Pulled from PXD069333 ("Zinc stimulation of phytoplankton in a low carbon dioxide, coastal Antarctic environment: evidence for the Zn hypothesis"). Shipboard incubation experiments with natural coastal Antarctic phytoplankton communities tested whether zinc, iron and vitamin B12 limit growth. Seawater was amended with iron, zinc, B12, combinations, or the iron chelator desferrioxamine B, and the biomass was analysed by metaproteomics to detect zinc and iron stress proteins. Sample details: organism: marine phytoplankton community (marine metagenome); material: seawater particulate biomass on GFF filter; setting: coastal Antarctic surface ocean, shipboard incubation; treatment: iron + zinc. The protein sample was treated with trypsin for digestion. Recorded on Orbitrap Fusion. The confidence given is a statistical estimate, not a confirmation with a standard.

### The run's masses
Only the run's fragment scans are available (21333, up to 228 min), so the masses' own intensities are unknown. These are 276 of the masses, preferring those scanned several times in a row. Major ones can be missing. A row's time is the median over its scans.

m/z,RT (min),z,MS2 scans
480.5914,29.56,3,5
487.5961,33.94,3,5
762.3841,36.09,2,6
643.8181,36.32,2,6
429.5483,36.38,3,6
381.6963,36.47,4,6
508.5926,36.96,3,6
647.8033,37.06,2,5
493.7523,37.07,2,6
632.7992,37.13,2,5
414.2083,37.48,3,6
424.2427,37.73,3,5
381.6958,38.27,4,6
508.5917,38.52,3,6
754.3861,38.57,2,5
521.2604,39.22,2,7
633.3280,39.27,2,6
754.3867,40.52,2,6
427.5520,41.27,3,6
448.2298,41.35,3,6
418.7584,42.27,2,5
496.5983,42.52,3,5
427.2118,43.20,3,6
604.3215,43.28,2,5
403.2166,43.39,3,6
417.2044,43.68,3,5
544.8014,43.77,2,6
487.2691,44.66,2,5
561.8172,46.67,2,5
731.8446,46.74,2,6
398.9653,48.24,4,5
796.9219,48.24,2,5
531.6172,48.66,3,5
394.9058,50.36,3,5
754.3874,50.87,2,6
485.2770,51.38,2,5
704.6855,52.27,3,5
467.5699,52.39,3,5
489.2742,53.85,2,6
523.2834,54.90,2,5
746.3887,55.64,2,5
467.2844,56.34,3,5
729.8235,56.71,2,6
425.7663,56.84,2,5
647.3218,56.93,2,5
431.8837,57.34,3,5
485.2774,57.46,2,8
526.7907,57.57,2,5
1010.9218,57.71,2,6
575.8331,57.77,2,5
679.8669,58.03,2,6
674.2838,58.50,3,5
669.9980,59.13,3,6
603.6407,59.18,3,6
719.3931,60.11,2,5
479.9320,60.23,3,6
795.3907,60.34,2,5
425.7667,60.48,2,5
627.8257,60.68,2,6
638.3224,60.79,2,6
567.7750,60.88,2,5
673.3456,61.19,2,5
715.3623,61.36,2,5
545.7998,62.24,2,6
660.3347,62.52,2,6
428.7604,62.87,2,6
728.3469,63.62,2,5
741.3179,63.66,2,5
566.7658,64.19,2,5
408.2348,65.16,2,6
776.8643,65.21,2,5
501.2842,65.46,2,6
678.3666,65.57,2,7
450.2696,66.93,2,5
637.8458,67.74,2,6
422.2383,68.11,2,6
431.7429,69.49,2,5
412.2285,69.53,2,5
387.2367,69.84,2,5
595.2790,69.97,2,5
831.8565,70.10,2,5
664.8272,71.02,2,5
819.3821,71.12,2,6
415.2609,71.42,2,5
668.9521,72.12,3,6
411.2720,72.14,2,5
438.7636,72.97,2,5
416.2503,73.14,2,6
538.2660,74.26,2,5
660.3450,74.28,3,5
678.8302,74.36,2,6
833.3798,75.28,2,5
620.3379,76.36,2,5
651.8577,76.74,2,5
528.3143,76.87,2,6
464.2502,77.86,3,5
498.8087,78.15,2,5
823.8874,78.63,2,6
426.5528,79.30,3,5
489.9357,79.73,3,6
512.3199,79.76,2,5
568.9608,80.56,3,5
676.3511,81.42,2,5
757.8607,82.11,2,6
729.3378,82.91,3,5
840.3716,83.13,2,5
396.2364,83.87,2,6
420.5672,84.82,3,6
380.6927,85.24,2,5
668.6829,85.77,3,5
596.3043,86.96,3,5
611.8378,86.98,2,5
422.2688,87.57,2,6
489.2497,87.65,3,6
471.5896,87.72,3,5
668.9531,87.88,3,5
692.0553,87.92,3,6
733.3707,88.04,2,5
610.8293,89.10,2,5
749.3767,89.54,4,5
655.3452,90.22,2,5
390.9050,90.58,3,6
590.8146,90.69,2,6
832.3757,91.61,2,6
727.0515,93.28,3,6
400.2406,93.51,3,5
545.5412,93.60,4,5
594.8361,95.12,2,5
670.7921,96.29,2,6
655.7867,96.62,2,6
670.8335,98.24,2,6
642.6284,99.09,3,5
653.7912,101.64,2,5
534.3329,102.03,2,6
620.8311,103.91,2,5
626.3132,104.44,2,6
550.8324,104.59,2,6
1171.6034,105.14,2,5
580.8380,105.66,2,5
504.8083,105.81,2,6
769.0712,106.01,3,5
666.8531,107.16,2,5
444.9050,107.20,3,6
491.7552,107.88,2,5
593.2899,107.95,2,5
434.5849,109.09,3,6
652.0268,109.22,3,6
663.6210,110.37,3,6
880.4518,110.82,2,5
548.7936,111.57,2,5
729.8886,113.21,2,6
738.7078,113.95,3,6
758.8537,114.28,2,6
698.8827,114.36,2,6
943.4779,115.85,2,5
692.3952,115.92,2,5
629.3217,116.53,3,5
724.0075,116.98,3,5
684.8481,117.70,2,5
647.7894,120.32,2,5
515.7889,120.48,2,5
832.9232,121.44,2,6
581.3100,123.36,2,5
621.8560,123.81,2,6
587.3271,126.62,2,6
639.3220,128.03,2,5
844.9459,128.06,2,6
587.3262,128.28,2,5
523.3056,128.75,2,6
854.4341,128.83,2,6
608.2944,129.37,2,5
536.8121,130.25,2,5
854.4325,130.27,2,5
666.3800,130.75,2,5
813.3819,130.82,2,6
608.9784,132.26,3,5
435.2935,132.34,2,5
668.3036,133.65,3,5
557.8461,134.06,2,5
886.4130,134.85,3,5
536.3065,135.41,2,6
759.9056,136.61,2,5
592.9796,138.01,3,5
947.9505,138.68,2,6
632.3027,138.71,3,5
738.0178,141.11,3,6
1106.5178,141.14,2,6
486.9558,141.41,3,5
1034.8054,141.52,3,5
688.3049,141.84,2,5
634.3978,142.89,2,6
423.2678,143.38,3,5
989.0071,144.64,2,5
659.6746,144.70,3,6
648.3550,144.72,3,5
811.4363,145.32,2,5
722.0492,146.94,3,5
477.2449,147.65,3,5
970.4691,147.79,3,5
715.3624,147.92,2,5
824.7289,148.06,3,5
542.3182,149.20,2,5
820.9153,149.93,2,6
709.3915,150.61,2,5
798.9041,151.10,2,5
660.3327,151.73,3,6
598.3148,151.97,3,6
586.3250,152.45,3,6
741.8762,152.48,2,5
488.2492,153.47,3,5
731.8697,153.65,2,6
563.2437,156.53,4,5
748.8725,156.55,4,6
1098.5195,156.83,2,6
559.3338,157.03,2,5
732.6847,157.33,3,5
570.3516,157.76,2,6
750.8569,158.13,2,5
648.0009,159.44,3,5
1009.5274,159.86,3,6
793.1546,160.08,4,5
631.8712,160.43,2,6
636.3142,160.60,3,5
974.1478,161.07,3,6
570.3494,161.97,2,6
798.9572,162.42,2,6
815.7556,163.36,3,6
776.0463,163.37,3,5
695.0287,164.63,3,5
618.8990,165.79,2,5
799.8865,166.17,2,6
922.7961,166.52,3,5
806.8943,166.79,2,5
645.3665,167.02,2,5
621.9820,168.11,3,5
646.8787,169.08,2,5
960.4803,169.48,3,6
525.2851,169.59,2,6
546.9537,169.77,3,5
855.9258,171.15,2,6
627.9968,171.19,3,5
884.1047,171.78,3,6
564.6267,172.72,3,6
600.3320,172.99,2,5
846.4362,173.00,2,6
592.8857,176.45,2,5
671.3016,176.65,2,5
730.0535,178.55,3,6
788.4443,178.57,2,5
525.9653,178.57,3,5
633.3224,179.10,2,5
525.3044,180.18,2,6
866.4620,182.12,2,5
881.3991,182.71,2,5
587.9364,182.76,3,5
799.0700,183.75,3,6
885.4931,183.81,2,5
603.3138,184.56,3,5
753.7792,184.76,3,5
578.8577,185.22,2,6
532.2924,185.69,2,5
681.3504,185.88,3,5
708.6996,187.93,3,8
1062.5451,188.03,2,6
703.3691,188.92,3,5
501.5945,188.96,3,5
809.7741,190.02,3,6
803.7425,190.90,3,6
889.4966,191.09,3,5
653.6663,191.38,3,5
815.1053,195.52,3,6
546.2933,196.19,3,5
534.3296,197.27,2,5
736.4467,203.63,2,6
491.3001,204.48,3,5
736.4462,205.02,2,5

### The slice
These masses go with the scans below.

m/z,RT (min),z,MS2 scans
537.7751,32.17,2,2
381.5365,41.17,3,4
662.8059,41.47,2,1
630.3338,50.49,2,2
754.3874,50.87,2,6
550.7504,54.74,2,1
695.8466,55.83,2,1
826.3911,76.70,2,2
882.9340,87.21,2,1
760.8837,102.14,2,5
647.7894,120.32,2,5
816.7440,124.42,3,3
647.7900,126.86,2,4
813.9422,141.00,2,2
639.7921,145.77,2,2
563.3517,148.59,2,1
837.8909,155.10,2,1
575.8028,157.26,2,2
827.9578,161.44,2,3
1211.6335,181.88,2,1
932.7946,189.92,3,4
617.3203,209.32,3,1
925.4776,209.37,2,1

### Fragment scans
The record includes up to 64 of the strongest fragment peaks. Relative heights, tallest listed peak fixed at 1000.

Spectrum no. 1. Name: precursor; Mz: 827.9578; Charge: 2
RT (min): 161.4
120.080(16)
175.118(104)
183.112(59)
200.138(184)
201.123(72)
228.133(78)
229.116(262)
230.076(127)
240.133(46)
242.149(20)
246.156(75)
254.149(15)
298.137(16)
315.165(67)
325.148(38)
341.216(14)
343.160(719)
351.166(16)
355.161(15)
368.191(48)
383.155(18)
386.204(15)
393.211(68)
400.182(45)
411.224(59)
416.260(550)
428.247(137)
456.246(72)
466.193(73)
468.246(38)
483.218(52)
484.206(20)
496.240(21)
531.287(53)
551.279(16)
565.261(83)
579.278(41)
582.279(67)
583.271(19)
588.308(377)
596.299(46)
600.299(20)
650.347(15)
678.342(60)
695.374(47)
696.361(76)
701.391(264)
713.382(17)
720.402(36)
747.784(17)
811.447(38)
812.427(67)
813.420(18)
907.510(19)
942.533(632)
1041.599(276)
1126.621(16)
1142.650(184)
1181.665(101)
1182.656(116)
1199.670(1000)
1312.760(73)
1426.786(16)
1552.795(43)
Best match: IDNIGTVLQIGDGIAR
Conf.: 99%
Annotated peaks:
175.118 y1+ +R
246.156 y2+ +A
416.260 y4+ +GI
531.287 y5+ +D
588.308 y6+ +G
701.391 y7+ +I
942.533 y9+ +LQ
1041.599 y10+ +V
1142.650 y11+ +T
1199.670 y12+ +G
1312.760 y13+ +I
1426.786 y14+ +N
229.116 b2+ +ID
343.160 b3+ +N
456.246 b4+ +I
713.382 b7+ +GTV
811.447 y8-H2O+
812.427 y8-NH3+
1181.665 y12-H2O+
325.148 b3-H2O+
496.240 b5-NH3+
596.299 b6-H2O+
695.374 b7-H2O+
201.123 a2+
315.165 a3+
428.247 a4+
200.138 NI-CO internal
228.133 NI internal
230.076 DN internal
242.149 LQ internal
341.216 VLQ internal
386.204 NIGT internal
400.182 DNIG internal

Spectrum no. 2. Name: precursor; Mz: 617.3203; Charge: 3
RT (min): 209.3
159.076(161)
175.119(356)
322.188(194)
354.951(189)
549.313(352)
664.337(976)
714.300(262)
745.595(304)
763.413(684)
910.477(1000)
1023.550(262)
Best match: DAQGQDVLLFVDNIFR
Conf.: 99%
Annotated peaks:
175.119 y1+ +R
322.188 y2+ +F
549.313 y4+ +NI
664.337 y5+ +D
763.413 y6+ +V
910.477 y7+ +F
1023.550 y8+ +L
714.300 b7+
159.076 a2+

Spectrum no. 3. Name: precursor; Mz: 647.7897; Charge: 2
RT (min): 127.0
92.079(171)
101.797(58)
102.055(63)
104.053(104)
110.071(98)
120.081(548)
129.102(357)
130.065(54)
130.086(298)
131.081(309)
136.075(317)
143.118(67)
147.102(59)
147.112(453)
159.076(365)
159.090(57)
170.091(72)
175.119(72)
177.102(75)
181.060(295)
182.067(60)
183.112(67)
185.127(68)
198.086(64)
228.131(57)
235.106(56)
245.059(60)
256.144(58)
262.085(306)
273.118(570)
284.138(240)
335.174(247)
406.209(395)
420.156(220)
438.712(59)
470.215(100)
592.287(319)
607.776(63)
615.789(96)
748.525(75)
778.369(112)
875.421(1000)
Best match: SANM(+15.99)PWWAGMK
Conf.: 99%
Annotated peaks:
147.112 y1+ +K
335.174 y3+ +GM
406.209 y4+ +A
592.287 y5+ +W
778.369 y6+ +W
875.421 y7+ +P
159.076 b2+ +SA
273.118 b3+ +N
420.156 b4+ +M(+15.99)
129.102 y1-H2O+
130.086 y1-NH3+
131.081 a2+
615.789 precursor-CH4SO++
256.144 PW-CO internal
262.085 NM(+15.99) internal
284.138 PW internal
470.215 PWW internal
104.053 imm M
159.090 imm W

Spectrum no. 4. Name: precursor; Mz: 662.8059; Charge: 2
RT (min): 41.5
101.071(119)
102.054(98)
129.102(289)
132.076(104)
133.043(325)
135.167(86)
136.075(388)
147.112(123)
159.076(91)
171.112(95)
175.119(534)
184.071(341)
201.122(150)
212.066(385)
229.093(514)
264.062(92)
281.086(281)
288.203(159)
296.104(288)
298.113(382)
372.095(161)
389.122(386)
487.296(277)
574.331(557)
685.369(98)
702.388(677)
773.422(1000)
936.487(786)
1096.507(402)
Best match: NNC(+57.02)YAQSAQIR
Conf.: 99%
Annotated peaks:
175.119 y1+ +R
288.203 y2+ +I
487.296 y4+ +AQ
574.331 y5+ +S
702.388 y6+ +Q
773.422 y7+ +A
936.487 y8+ +Y
1096.507 y9+ +C(+57.02)
229.093 b2+ +NN
389.122 b3+ +C(+57.02)
685.369 y6-NH3+
212.066 b2-NH3+
372.095 b3-NH3+
159.076 SA internal
101.071 imm Q
133.043 imm C(cam)
136.075 imm Y

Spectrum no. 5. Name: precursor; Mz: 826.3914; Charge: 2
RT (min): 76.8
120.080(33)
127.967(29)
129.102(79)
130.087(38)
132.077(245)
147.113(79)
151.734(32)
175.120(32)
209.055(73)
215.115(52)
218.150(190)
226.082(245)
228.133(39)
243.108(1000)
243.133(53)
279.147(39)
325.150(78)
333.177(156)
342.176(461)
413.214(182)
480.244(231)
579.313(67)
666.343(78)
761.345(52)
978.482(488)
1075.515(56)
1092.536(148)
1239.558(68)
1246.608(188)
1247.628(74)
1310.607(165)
Best match: NQVAM(+15.99)NPTNSVFDAK
Conf.: 75%
Other candidates: something else (25%)
Annotated peaks:
147.113 y1+ +K
218.150 y2+ +A
333.177 y3+ +D
480.244 y4+ +F
579.313 y5+ +V
666.343 y6+ +S
978.482 y9+ +PTN
1092.536 y10+ +N
1239.558 y11+ +M(+15.99)
1310.607 y12+ +A
243.108 b2+ +NQ
342.176 b3+ +V
413.214 b4+ +A
129.102 y1-H2O+
130.087 y1-NH3+
1075.515 y10-NH3+
1246.608 y12-CH4SO+
226.082 b2-NH3+
325.150 b3-NH3+
215.115 a2+
228.133 QV internal
120.080 imm F

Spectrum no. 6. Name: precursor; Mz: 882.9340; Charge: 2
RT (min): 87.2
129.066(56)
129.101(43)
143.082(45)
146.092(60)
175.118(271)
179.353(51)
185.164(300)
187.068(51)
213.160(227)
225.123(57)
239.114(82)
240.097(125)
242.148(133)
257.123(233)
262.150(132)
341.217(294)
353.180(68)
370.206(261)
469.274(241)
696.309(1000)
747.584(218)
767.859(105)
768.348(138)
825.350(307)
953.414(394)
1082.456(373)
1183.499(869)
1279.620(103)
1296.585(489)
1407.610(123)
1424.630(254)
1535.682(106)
Best match: VLQQLTEQEPC(+71.04)YSR
Conf.: 70%
Other candidates: something else (30%)
Annotated peaks:
175.118 y1+ +R
262.150 y2+ +S
696.309 y5+ +PC(+71.04)Y
825.350 y6+ +E
953.414 y7+ +Q
1082.456 y8+ +E
1183.499 y9+ +T
1296.585 y10+ +L
1424.630 y11+ +Q
213.160 b2+ +VL
341.217 b3+ +Q
469.274 b4+ +Q
1407.610 y11-NH3+
1535.682 y12-NH3+
767.859 y12-H2O++
768.348 y12-NH3++
185.164 a2+
242.148 LQ internal
257.123 QQ internal
370.206 LQQ internal

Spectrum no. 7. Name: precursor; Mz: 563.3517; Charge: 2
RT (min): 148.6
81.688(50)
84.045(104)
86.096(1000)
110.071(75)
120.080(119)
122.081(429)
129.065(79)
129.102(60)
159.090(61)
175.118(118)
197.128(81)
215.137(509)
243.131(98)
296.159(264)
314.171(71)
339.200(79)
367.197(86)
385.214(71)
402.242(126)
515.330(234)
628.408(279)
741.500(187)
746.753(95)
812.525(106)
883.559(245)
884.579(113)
Best match: EIAALLLVQR
Conf.: 99%
Annotated peaks:
175.118 y1+ +R
402.242 y3+ +VQ
515.330 y4+ +L
628.408 y5+ +L
741.500 y6+ +L
812.525 y7+ +A
883.559 y8+ +A
243.131 b2+ +EI
314.171 b3+ +A
385.214 b4+ +A
296.159 b3-H2O+
367.197 b4-H2O+
215.137 a2+
84.045 imm E-H2O
86.096 imm L/I

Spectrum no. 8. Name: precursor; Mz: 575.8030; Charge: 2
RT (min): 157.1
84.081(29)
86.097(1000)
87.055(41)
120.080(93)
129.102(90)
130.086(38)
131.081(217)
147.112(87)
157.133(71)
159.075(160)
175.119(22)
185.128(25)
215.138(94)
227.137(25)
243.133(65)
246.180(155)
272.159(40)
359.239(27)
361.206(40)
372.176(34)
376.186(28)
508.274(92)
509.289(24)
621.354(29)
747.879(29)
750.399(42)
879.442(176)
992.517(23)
Best match: SAIEELFDVK
Conf.: 99%
Annotated peaks:
147.112 y1+ +K
246.180 y2+ +V
361.206 y3+ +D
508.274 y4+ +F
621.354 y5+ +L
750.399 y6+ +E
879.442 y7+ +E
992.517 y8+ +I
159.075 b2+ +SA
272.159 b3+ +I
129.102 y1-H2O+
130.086 y1-NH3+
131.081 a2+
157.133 AI-CO internal
185.128 AI internal
215.138 IE-CO internal
243.133 IE internal
372.176 IEE internal
376.186 LFD internal
84.081 imm K-NH3
86.097 imm L/I
120.080 imm F

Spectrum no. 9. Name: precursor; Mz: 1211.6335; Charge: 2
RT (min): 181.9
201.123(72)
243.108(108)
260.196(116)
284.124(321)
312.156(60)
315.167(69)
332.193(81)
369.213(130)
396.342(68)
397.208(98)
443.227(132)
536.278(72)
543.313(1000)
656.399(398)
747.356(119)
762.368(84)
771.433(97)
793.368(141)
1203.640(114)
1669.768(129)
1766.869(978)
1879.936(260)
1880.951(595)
Best match: SLNQVGQFTAQIQTLDIPGEIK with a sodium ion in place of a proton (+21.982 Da); the site is not settled
Conf.: 40%
Other candidates: something else (60%)
Annotated peaks:
260.196 y2+ +IK
543.313 y5+ +PGE
656.399 y6+ +I
1880.951 y17+
201.123 b2+ +SL
315.167 b3+ +N
443.227 b4+ +Q
1766.869 b16+
1879.936 b17+ +I
243.108 NQ internal
284.124 PGE internal
397.208 IPGE internal

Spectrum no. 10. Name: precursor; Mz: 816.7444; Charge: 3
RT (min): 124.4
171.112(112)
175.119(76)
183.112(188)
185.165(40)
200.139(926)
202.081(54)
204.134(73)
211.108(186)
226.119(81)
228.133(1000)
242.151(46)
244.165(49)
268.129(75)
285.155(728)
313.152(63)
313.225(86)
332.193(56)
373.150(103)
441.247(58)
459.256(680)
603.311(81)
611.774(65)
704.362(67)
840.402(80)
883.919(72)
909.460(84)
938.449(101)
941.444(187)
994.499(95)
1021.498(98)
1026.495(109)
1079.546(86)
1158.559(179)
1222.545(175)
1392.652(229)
Best match: NLGLGINSTSVGLHM(+15.99)SFTGSPGTGK
Conf.: 90%
Annotated peaks:
204.134 y2+ +GK
459.256 y5+ +PGT
603.311 y7+ +GS
704.362 y8+ +T
938.449 y10+ +SF
1222.545 y12+ +HM(+15.99)
611.774 y12++
1392.652 y14+ +GL
840.402 y17++ +TSV
883.919 y18++ +S
228.133 b2+ +NL
285.155 b3+ +G
441.247 y5-H2O+
1021.498 y11-CH4SO+
211.108 b2-NH3+
268.129 b3-NH3+
200.139 a2+
171.112 LG internal
202.081 NS internal

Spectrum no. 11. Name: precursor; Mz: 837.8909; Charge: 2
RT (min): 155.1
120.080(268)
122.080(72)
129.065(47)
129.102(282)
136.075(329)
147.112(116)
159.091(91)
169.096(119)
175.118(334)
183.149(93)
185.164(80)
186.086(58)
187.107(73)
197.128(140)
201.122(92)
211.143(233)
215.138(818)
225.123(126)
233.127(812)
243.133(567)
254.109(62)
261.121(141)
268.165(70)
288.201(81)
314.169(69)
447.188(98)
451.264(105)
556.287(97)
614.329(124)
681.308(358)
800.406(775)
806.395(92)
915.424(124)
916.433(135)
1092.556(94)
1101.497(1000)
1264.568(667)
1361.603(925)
Best match: no reliable match

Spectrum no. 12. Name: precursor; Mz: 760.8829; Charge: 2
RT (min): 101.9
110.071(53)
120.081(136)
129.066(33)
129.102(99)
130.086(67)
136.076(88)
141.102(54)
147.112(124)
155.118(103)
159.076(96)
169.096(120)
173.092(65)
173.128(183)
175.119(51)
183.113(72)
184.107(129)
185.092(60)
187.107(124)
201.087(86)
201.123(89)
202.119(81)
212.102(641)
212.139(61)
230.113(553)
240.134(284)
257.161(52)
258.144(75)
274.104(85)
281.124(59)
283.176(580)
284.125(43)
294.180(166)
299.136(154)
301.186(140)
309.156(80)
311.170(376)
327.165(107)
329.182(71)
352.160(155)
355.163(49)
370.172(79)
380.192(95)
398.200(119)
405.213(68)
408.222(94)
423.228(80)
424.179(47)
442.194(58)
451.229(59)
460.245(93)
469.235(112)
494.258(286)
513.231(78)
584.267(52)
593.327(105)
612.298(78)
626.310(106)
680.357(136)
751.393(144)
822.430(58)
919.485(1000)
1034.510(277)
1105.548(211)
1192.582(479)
Best match: AGTVSADPAASVAEFK
Conf.: 99%
Annotated peaks:
147.112 y1+ +K
294.180 y2+ +F
423.228 y3+ +E
494.258 y4+ +A
593.327 y5+ +V
680.357 y6+ +S
751.393 y7+ +A
822.430 y8+ +A
919.485 y9+ +P
460.245 y9++
1034.510 y10+ +D
1105.548 y11+ +A
1192.582 y12+ +S
129.066 b2+ +AG
230.113 b3+ +T
329.182 b4+ +V
129.102 y1-H2O+
130.086 y1-NH3+
405.213 y3-H2O+
212.102 b3-H2O+
311.170 b4-H2O+
398.200 b5-H2O+
469.235 b6-H2O+
584.267 b7-H2O+
202.119 a3+
301.186 a4+
141.102 PA-CO internal
159.076 GT internal
169.096 PA internal
173.092 AE-CO internal
173.128 TV-CO internal
183.113 TV-H2O internal
187.107 VS internal
201.087 AE internal
201.123 TV internal
240.134 PAA internal
258.144 GTV internal
274.104 SAD internal
284.125 ADP internal
327.165 PAAS internal
355.163 ADPA internal
120.081 imm F

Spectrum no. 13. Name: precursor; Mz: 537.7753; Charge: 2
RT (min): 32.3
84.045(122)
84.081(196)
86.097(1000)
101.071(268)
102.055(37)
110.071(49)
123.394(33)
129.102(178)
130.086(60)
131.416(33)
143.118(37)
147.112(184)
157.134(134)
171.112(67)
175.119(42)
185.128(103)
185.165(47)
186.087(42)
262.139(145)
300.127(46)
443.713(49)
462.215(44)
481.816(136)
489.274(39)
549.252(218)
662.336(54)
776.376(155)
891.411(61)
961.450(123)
Best match: LGQNLSAEDK
Conf.: 99%
Annotated peaks:
147.112 y1+ +K
262.139 y2+ +D
462.215 y4+ +AE
549.252 y5+ +S
662.336 y6+ +L
776.376 y7+ +N
961.450 y9+ +GQ
171.112 b2+ +LG
129.102 y1-H2O+
130.086 y1-NH3+
443.713 y8-H2O++
143.118 a2+
186.087 GQ internal
300.127 GQN internal
84.045 imm E-H2O
84.081 imm K-NH3
86.097 imm L/I
101.071 imm Q
102.055 imm E

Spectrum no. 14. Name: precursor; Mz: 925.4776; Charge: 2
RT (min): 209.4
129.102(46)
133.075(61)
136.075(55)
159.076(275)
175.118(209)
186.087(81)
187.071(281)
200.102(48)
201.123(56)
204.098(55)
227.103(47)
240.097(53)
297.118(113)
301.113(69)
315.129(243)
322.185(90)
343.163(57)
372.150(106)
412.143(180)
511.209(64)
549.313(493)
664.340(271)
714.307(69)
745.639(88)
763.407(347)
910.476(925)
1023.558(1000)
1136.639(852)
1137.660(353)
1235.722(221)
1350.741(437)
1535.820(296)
The same neutral mass as scan 2, at another charge and at about the same time. The peaks in common include that scan's b7+, y1+, y2+, y4+, y5+, y6+, y7+ and y8+.
Best match: DAQGQDVLLFVDNIFR
Conf.: 99%
Annotated peaks:
175.118 y1+ +R
322.185 y2+ +F
549.313 y4+ +NI
664.340 y5+ +D
763.407 y6+ +V
910.476 y7+ +F
1023.558 y8+ +L
1136.639 y9+ +L
1235.722 y10+ +V
1350.741 y11+ +D
1535.820 y13+ +GQ
187.071 b2+ +DA
315.129 b3+ +Q
372.150 b4+ +G
714.307 b7+ +QDV
297.118 b3-H2O+
159.076 a2+
186.087 QG internal
200.102 AQ internal
301.113 GQD internal
343.163 QDV internal

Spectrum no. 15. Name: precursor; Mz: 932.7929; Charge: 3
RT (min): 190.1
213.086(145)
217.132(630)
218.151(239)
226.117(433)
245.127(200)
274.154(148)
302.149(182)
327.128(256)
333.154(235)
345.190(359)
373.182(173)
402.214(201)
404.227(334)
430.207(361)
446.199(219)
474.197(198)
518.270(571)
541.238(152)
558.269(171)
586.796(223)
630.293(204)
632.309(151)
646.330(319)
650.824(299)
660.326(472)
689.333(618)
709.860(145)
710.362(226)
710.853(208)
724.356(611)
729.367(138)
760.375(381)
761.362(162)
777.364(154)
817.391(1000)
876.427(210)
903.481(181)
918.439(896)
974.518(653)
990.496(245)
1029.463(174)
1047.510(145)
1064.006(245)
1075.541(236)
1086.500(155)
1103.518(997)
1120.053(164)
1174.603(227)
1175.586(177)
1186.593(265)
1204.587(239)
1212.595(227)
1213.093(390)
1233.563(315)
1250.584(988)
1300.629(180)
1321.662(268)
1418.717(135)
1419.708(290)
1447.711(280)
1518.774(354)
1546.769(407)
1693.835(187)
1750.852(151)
Best match: AGPFGQLFRPDNFVFGQTGAGNNWAK
Conf.: 99%
Annotated peaks:
218.151 y2+ +AK
404.227 y3+ +W
518.270 y4+ +N
632.309 y5+ +N
689.333 y6+ +G
760.375 y7+ +A
817.391 y8+ +G
918.439 y9+ +T
1103.518 y11+ +GQ
1250.584 y12+ +F
1120.053 y20++
1212.595 y22++ +GQ
226.117 b3+ +AGP
373.182 b4+ +F
430.207 b5+ +G
558.269 b6+ +Q
974.518 b9+ +LFR
1186.593 b11+ +PD
1300.629 b12+ +N
650.824 b12++
1447.711 b13+ +F
724.356 b13++
1546.769 b14+ +V
1693.835 b15+ +F
1750.852 b16+ +G
990.496 b18++ +QT
1029.463 y10-NH3+
1086.500 y11-NH3+
1233.563 y12-NH3+
541.238 b6-NH3+
345.190 a4+
402.214 a5+
1419.708 a13+
1518.774 a14+
213.086 PD internal
217.132 PF-CO internal
245.127 PF internal
302.149 GPF internal
327.128 PDN internal
333.154 FGQ internal
474.197 PDNF internal
1213.093 y22++ 13C

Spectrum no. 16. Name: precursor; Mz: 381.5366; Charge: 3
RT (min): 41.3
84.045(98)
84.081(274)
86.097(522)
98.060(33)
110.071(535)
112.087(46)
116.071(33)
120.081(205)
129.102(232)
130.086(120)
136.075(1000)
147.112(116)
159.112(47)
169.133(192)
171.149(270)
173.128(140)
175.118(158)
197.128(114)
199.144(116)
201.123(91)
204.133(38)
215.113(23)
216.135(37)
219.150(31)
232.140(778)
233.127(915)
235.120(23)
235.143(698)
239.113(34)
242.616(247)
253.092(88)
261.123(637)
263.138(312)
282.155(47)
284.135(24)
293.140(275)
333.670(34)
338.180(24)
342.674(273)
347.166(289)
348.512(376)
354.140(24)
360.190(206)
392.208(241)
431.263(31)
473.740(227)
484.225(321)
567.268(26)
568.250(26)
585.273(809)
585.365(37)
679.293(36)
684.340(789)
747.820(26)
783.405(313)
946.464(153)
Best match: none found

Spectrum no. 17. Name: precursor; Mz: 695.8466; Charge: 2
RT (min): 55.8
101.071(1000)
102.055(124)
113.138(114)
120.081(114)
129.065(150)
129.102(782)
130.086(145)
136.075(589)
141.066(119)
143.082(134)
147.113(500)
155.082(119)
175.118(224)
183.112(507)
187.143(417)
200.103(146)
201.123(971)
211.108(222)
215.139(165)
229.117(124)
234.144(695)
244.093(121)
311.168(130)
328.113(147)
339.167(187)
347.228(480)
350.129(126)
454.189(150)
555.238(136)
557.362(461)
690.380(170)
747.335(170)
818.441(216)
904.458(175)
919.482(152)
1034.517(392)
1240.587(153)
Best match: EVQDTC(+71.04)SPIISK
Conf.: 75%
Other candidates: something else (25%)
Annotated peaks:
147.113 y1+ +K
234.144 y2+ +S
347.228 y3+ +I
557.362 y5+ +PI
818.441 y7+ +C(+71.04)S
919.482 y8+ +T
1034.517 y9+ +D
229.117 b2+ +EV
129.102 y1-H2O+
130.086 y1-NH3+
211.108 b2-H2O+
339.167 b3-H2O+
454.189 b4-H2O+
555.238 b5-H2O+
102.055 a1+
201.123 a2+
244.093 QD internal
101.071 imm Q

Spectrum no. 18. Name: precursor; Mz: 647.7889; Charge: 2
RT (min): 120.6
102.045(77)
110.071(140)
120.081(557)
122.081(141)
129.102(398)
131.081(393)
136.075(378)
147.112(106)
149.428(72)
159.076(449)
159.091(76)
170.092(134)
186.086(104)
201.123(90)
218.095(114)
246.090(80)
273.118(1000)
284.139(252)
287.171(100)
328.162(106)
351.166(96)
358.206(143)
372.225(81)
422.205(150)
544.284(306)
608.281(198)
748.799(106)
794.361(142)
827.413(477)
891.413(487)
Same precursor as scan 3, but 6 min earlier. A modification may sit on another residue here, which would move the fragments between the two sites. Shared peaks include that scan's b2+, b3+ and y1+.
Best match: SANMPWWAGM(+15.99)K
Conf.: 99%
Annotated peaks:
147.112 y1+ +K
351.166 y3+ +GM(+15.99)
422.205 y4+ +A
608.281 y5+ +W
794.361 y6+ +W
891.413 y7+ +P
159.076 b2+ +SA
273.118 b3+ +N
129.102 y1-H2O+
287.171 y3-CH4SO+
358.206 y4-CH4SO+
544.284 y5-CH4SO+
827.413 y7-CH4SO+
131.081 a2+
186.086 AN internal
218.095 NM-CO internal
246.090 NM internal
284.139 PW internal
159.091 imm W

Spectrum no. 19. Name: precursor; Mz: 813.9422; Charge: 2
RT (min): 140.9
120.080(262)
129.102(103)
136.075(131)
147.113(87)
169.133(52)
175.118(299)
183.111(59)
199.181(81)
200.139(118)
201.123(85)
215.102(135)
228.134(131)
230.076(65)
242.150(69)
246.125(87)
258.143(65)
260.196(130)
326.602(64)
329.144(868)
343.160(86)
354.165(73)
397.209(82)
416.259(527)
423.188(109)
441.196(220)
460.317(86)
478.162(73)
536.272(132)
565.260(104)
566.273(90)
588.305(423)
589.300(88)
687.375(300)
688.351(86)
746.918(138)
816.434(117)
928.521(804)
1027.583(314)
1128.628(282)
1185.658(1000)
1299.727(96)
Best match: VDNIGTVLQVGDGIAR
Conf.: 99%
Annotated peaks:
175.118 y1+ +R
416.259 y4+ +GIA
588.305 y6+ +GD
687.375 y7+ +V
928.521 y9+ +LQ
1027.583 y10+ +V
1128.628 y11+ +T
1185.658 y12+ +G
215.102 b2+ +VD
329.144 b3+ +N
183.111 TV-H2O internal
200.139 NI-CO internal
201.123 TV internal
228.134 NI internal
230.076 DN internal
242.150 LQ internal
258.143 GTV internal
343.160 DNI internal

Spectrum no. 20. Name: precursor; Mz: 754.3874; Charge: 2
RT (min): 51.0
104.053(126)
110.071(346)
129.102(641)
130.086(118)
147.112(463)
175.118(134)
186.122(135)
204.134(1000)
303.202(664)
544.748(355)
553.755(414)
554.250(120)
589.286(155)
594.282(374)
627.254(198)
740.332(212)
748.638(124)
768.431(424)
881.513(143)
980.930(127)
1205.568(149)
Best match: MSGVDHIHAGTVVGK
Conf.: 75%
Other candidates: M(+15.99)AGVDHIHAGTVVGK (10%)
Annotated peaks (best match):
147.112 y1+ +K
204.134 y2+ +G
303.202 y3+ +V
768.431 y8+
881.513 y9+ +I
627.254 b6+
740.332 b7+ +I
553.755 b11++
1205.568 b12+ +V
129.102 y1-H2O+
130.086 y1-NH3+
186.122 y2-H2O+
544.748 b11-H2O++
594.282 b12-H2O++
104.053 imm M
110.071 imm H

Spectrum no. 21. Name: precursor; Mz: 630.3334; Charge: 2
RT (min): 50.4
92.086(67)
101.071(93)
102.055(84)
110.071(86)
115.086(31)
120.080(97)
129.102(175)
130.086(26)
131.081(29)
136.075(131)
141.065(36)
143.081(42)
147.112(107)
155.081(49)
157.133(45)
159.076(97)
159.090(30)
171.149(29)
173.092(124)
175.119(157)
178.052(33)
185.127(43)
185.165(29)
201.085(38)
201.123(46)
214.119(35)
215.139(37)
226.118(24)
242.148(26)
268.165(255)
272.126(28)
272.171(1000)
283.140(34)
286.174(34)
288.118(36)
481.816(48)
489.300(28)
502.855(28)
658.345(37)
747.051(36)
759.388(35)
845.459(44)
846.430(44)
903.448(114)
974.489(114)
Best match: ATLAGSTVTADPR
Conf.: 99%
Annotated peaks:
175.119 y1+ +R
272.171 y2+ +P
658.345 y6+
759.388 y7+ +T
846.430 y8+ +S
903.448 y9+ +G
974.489 y10+ +A
173.092 b2+ +AT
286.174 b3+ +L
155.081 b2-H2O+
268.165 b3-H2O+
157.133 LA-CO internal
185.127 LA internal
201.123 TV internal
215.139 TL internal
242.148 LAG internal
288.118 TAD internal

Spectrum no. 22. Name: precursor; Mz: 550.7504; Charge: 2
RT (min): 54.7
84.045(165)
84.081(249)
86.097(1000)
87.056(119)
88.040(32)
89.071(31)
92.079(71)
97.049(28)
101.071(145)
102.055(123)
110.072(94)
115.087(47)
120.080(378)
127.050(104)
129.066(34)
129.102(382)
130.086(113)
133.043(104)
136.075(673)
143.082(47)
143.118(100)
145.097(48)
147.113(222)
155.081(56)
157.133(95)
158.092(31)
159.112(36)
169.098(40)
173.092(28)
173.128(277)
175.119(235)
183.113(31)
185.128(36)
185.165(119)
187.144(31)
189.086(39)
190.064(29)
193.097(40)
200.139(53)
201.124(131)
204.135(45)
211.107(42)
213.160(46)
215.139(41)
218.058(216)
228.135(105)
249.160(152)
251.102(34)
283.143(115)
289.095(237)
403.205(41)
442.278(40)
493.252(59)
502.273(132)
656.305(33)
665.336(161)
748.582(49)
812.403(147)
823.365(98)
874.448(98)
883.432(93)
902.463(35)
Best match: C(+57.02)GAFYVNNR
Conf.: 99%
Annotated peaks:
175.119 y1+ +R
403.205 y3+ +NN
502.273 y4+ +V
665.336 y5+ +Y
812.403 y6+ +F
883.432 y7+ +A
218.058 b2+ +C(+57.02)G
289.095 b3+ +A
158.092 y1-NH3+
133.043 a1+
190.064 a2+
87.056 imm N
120.080 imm F
136.075 imm Y

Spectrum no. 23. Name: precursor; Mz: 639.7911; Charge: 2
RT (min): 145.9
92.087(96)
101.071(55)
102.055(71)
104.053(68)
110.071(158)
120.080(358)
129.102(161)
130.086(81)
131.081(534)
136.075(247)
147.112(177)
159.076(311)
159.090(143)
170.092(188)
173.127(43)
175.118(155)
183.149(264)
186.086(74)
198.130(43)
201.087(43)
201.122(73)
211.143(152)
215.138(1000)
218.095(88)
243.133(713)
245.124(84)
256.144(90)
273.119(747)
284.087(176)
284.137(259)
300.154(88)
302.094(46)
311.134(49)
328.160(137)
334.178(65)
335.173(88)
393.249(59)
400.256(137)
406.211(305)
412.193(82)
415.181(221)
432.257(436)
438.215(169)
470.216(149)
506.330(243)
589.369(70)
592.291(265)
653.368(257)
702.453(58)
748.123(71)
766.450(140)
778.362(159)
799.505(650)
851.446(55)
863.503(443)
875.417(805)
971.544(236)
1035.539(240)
Against scan 18, the neutral mass is about 16.00 Da lighter. Recurring here: scan 18's b2+, b3+ and y1+. Shifted by that mass: scan 18's y3+ to 335.173, y4+ to 406.211, y5+ to 592.291, y6+ to 778.362, y7+ to 875.417.
Best match: SANMPWWAGMK
Conf.: 99%
Annotated peaks:
147.112 y1+ +K
335.173 y3+ +GM
406.211 y4+ +A
592.291 y5+ +W
778.362 y6+ +W
875.417 y7+ +P
438.215 y7++
159.076 b2+ +SA
273.119 b3+ +N
129.102 y1-H2O+
130.086 y1-NH3+
131.081 a2+
245.124 a3+
415.181 MPW internal
470.216 PWW internal
104.053 imm M
159.090 imm W

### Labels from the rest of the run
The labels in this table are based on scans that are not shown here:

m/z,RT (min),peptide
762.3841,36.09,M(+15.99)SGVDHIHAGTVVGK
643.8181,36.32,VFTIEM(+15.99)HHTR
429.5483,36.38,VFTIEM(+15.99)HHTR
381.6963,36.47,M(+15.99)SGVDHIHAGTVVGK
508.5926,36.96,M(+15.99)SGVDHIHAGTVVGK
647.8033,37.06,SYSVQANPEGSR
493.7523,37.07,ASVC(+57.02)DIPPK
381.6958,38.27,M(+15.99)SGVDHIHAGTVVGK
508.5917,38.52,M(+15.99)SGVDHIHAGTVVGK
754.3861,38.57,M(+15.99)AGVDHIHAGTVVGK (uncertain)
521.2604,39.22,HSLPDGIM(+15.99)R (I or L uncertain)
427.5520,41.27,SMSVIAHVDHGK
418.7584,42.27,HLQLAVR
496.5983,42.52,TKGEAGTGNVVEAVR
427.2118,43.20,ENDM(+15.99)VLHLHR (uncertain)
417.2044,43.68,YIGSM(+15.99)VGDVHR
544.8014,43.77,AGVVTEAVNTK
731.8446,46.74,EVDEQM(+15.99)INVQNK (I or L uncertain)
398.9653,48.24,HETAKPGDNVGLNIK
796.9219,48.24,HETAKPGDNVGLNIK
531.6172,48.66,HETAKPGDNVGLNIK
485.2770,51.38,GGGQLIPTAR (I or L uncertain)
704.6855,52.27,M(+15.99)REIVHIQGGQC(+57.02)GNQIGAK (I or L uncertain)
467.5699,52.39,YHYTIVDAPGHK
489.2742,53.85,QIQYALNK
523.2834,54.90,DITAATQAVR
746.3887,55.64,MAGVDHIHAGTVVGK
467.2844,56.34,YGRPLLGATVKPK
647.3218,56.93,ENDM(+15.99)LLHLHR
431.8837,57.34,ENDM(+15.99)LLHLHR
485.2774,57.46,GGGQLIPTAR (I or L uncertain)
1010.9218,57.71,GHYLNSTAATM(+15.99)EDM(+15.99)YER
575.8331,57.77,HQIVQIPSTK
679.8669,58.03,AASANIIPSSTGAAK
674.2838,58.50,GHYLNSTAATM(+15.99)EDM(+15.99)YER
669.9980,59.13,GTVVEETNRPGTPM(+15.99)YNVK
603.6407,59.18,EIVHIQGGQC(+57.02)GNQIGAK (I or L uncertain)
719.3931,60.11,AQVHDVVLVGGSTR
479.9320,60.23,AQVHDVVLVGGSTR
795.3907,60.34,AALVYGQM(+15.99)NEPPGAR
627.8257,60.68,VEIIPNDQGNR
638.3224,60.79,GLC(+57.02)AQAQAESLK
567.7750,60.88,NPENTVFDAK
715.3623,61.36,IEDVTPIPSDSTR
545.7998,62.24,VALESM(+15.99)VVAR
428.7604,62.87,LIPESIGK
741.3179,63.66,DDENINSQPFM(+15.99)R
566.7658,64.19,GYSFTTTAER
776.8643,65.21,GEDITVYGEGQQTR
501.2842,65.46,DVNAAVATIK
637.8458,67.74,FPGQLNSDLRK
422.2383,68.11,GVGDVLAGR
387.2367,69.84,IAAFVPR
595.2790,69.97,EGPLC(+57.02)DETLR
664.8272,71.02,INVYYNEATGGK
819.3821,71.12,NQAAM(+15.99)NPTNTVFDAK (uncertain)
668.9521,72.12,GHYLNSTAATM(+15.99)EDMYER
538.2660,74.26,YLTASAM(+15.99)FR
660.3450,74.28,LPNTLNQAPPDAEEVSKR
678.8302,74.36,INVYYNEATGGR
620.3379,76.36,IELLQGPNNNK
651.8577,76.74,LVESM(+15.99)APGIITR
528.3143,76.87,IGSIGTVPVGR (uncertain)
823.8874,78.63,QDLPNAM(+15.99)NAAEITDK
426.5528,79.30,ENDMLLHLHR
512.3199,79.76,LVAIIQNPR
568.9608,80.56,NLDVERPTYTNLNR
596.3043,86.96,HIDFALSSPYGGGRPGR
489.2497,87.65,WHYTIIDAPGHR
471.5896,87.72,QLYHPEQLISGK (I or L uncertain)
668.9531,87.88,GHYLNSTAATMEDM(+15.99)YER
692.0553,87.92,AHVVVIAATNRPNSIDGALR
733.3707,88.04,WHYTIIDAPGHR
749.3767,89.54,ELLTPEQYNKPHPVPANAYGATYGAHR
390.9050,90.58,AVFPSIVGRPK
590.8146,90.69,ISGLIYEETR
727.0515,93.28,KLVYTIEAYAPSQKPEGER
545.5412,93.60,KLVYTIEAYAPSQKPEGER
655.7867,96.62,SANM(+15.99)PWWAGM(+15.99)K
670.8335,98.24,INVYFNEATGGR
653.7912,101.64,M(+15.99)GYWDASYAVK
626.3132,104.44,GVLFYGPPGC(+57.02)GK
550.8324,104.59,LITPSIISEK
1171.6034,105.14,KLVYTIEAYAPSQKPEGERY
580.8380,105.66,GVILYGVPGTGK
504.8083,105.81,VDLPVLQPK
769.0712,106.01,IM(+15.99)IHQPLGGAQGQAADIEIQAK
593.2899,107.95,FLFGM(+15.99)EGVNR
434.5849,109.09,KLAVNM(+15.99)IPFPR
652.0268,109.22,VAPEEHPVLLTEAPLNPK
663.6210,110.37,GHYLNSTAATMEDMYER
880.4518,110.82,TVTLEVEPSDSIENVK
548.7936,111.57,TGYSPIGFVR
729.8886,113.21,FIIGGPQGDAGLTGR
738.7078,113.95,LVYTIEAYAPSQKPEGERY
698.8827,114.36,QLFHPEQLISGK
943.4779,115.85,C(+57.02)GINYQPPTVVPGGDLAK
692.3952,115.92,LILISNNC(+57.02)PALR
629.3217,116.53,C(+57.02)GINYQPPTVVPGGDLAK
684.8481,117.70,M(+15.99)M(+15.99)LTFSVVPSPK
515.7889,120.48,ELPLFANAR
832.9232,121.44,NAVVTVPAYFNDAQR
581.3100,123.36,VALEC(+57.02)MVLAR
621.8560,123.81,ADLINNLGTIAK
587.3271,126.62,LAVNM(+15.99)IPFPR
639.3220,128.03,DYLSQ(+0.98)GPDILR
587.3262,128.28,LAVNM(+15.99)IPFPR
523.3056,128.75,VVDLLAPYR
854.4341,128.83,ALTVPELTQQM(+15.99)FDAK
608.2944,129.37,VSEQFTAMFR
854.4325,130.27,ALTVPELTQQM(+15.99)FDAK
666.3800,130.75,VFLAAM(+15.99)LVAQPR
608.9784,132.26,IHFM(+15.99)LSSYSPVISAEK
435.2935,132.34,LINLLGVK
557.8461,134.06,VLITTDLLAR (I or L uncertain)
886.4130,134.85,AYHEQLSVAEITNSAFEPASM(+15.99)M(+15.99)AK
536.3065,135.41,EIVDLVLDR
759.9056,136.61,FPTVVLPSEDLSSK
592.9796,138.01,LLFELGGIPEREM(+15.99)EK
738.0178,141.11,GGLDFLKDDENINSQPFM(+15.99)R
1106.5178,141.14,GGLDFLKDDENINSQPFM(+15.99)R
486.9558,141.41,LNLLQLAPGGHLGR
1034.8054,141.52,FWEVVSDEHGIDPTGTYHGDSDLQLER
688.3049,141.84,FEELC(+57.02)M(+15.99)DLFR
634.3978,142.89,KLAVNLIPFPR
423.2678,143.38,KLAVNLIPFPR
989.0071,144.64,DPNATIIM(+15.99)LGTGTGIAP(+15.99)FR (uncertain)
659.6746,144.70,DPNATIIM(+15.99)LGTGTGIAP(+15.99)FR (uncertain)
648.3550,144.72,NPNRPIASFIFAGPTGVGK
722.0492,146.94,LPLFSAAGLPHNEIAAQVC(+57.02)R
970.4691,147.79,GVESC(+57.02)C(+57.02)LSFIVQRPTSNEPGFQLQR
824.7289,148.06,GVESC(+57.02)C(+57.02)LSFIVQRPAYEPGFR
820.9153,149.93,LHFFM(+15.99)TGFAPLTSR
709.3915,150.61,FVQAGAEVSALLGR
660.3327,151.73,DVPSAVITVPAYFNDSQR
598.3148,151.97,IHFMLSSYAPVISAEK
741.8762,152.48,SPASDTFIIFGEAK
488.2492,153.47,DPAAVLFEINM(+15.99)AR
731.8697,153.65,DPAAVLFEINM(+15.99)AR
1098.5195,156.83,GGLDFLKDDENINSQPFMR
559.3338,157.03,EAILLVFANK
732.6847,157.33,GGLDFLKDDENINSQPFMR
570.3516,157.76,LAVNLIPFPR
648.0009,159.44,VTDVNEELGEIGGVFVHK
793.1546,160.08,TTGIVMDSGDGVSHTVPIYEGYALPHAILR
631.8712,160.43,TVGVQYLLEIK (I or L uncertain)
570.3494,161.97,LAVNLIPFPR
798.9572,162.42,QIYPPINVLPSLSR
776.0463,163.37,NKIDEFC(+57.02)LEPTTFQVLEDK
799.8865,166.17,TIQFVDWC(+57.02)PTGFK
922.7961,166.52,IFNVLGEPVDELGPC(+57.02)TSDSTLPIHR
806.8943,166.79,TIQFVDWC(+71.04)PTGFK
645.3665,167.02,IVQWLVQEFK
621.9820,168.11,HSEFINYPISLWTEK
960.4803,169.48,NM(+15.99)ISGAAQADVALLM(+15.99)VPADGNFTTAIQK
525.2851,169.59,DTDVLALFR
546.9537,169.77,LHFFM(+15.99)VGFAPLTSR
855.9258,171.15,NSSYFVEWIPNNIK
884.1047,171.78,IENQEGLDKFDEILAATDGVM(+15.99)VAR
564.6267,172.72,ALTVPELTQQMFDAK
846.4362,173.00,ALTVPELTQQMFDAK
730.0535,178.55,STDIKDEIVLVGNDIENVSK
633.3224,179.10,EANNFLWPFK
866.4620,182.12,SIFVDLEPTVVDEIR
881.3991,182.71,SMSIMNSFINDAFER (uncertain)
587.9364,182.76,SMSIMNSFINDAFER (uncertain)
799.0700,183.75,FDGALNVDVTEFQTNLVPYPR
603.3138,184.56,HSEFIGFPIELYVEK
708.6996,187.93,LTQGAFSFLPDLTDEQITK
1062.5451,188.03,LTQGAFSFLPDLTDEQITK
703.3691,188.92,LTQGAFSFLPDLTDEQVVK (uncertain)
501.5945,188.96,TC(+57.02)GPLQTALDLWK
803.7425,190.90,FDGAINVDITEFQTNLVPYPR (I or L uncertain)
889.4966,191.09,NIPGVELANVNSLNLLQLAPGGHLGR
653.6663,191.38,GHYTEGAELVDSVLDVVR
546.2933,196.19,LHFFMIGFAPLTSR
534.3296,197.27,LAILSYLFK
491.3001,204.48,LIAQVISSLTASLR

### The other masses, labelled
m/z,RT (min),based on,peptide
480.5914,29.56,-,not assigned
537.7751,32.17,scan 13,LGQNLSAEDK
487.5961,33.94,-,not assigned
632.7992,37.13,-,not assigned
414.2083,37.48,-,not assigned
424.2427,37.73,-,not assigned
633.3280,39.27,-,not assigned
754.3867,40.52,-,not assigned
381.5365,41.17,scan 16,not assigned
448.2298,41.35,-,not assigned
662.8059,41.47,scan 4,NNC(+57.02)YAQSAQIR
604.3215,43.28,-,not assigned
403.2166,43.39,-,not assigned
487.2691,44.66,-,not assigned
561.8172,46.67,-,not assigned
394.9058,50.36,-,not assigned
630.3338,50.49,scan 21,ATLAGSTVTADPR
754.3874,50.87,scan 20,MSGVDHIHAGTVVGK (uncertain)
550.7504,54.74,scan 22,C(+57.02)GAFYVNNR
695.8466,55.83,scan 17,EVQDTC(+71.04)SPIISK (uncertain)
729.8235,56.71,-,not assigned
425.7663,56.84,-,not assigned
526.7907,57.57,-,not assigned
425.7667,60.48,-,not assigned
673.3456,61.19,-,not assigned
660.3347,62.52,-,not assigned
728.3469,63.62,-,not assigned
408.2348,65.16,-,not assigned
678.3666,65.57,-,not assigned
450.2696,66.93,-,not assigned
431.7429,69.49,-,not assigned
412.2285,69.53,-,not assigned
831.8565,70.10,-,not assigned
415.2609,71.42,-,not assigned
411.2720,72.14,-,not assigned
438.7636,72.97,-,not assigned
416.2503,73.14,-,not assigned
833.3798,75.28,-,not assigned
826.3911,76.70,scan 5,NQVAM(+15.99)NPTNSVFDAK (uncertain)
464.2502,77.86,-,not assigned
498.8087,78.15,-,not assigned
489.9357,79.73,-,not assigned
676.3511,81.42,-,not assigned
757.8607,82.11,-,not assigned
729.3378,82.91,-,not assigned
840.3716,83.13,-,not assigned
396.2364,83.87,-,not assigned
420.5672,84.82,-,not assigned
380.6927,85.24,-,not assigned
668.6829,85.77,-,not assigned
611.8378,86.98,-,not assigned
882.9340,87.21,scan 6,VLQQLTEQEPC(+71.04)YSR (uncertain)
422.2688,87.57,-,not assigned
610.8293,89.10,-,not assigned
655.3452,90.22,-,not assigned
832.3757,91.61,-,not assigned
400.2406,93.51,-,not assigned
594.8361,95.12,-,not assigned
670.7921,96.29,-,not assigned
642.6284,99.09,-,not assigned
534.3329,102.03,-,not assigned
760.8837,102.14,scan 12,AGTVSADPAASVAEFK
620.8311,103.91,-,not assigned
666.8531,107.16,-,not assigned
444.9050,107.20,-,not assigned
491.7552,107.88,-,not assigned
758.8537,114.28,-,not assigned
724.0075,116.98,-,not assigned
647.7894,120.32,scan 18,SANMPWWAGM(+15.99)K
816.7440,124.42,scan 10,NLGLGINSTSVGLHM(+15.99)SFTGSPGTGK
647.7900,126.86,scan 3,SANM(+15.99)PWWAGMK
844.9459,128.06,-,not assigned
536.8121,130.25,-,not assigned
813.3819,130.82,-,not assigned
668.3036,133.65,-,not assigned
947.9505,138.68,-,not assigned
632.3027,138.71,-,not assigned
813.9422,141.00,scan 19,VDNIGTVLQVGDGIAR
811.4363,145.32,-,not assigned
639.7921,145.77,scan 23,SANMPWWAGMK
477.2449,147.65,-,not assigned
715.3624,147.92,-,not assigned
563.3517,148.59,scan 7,EIAALLLVQR
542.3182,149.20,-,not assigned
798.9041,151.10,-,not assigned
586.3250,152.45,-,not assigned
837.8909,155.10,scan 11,not assigned
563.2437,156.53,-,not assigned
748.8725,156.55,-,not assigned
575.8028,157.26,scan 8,SAIEELFDVK
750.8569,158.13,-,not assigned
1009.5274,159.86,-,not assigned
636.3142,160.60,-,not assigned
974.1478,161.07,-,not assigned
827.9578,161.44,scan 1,IDNIGTVLQIGDGIAR
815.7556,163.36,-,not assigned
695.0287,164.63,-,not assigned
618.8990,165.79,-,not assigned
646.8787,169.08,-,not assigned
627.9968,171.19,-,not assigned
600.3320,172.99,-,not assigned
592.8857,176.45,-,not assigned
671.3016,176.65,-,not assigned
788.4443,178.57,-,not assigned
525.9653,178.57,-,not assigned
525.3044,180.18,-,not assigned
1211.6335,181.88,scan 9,SLNQVGQFTAQIQTLDIPGEIK with a sodium ion in place of a proton (+21.982 Da); the site is not settled (only a guess)
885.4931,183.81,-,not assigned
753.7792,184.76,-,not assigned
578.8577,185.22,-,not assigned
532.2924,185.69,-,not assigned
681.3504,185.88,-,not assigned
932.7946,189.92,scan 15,AGPFGQLFRPDNFVFGQTGAGNNWAK
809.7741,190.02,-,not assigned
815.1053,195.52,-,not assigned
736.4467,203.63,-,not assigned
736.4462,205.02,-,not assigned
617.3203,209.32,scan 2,DAQGQDVLLFVDNIFR
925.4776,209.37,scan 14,DAQGQDVLLFVDNIFR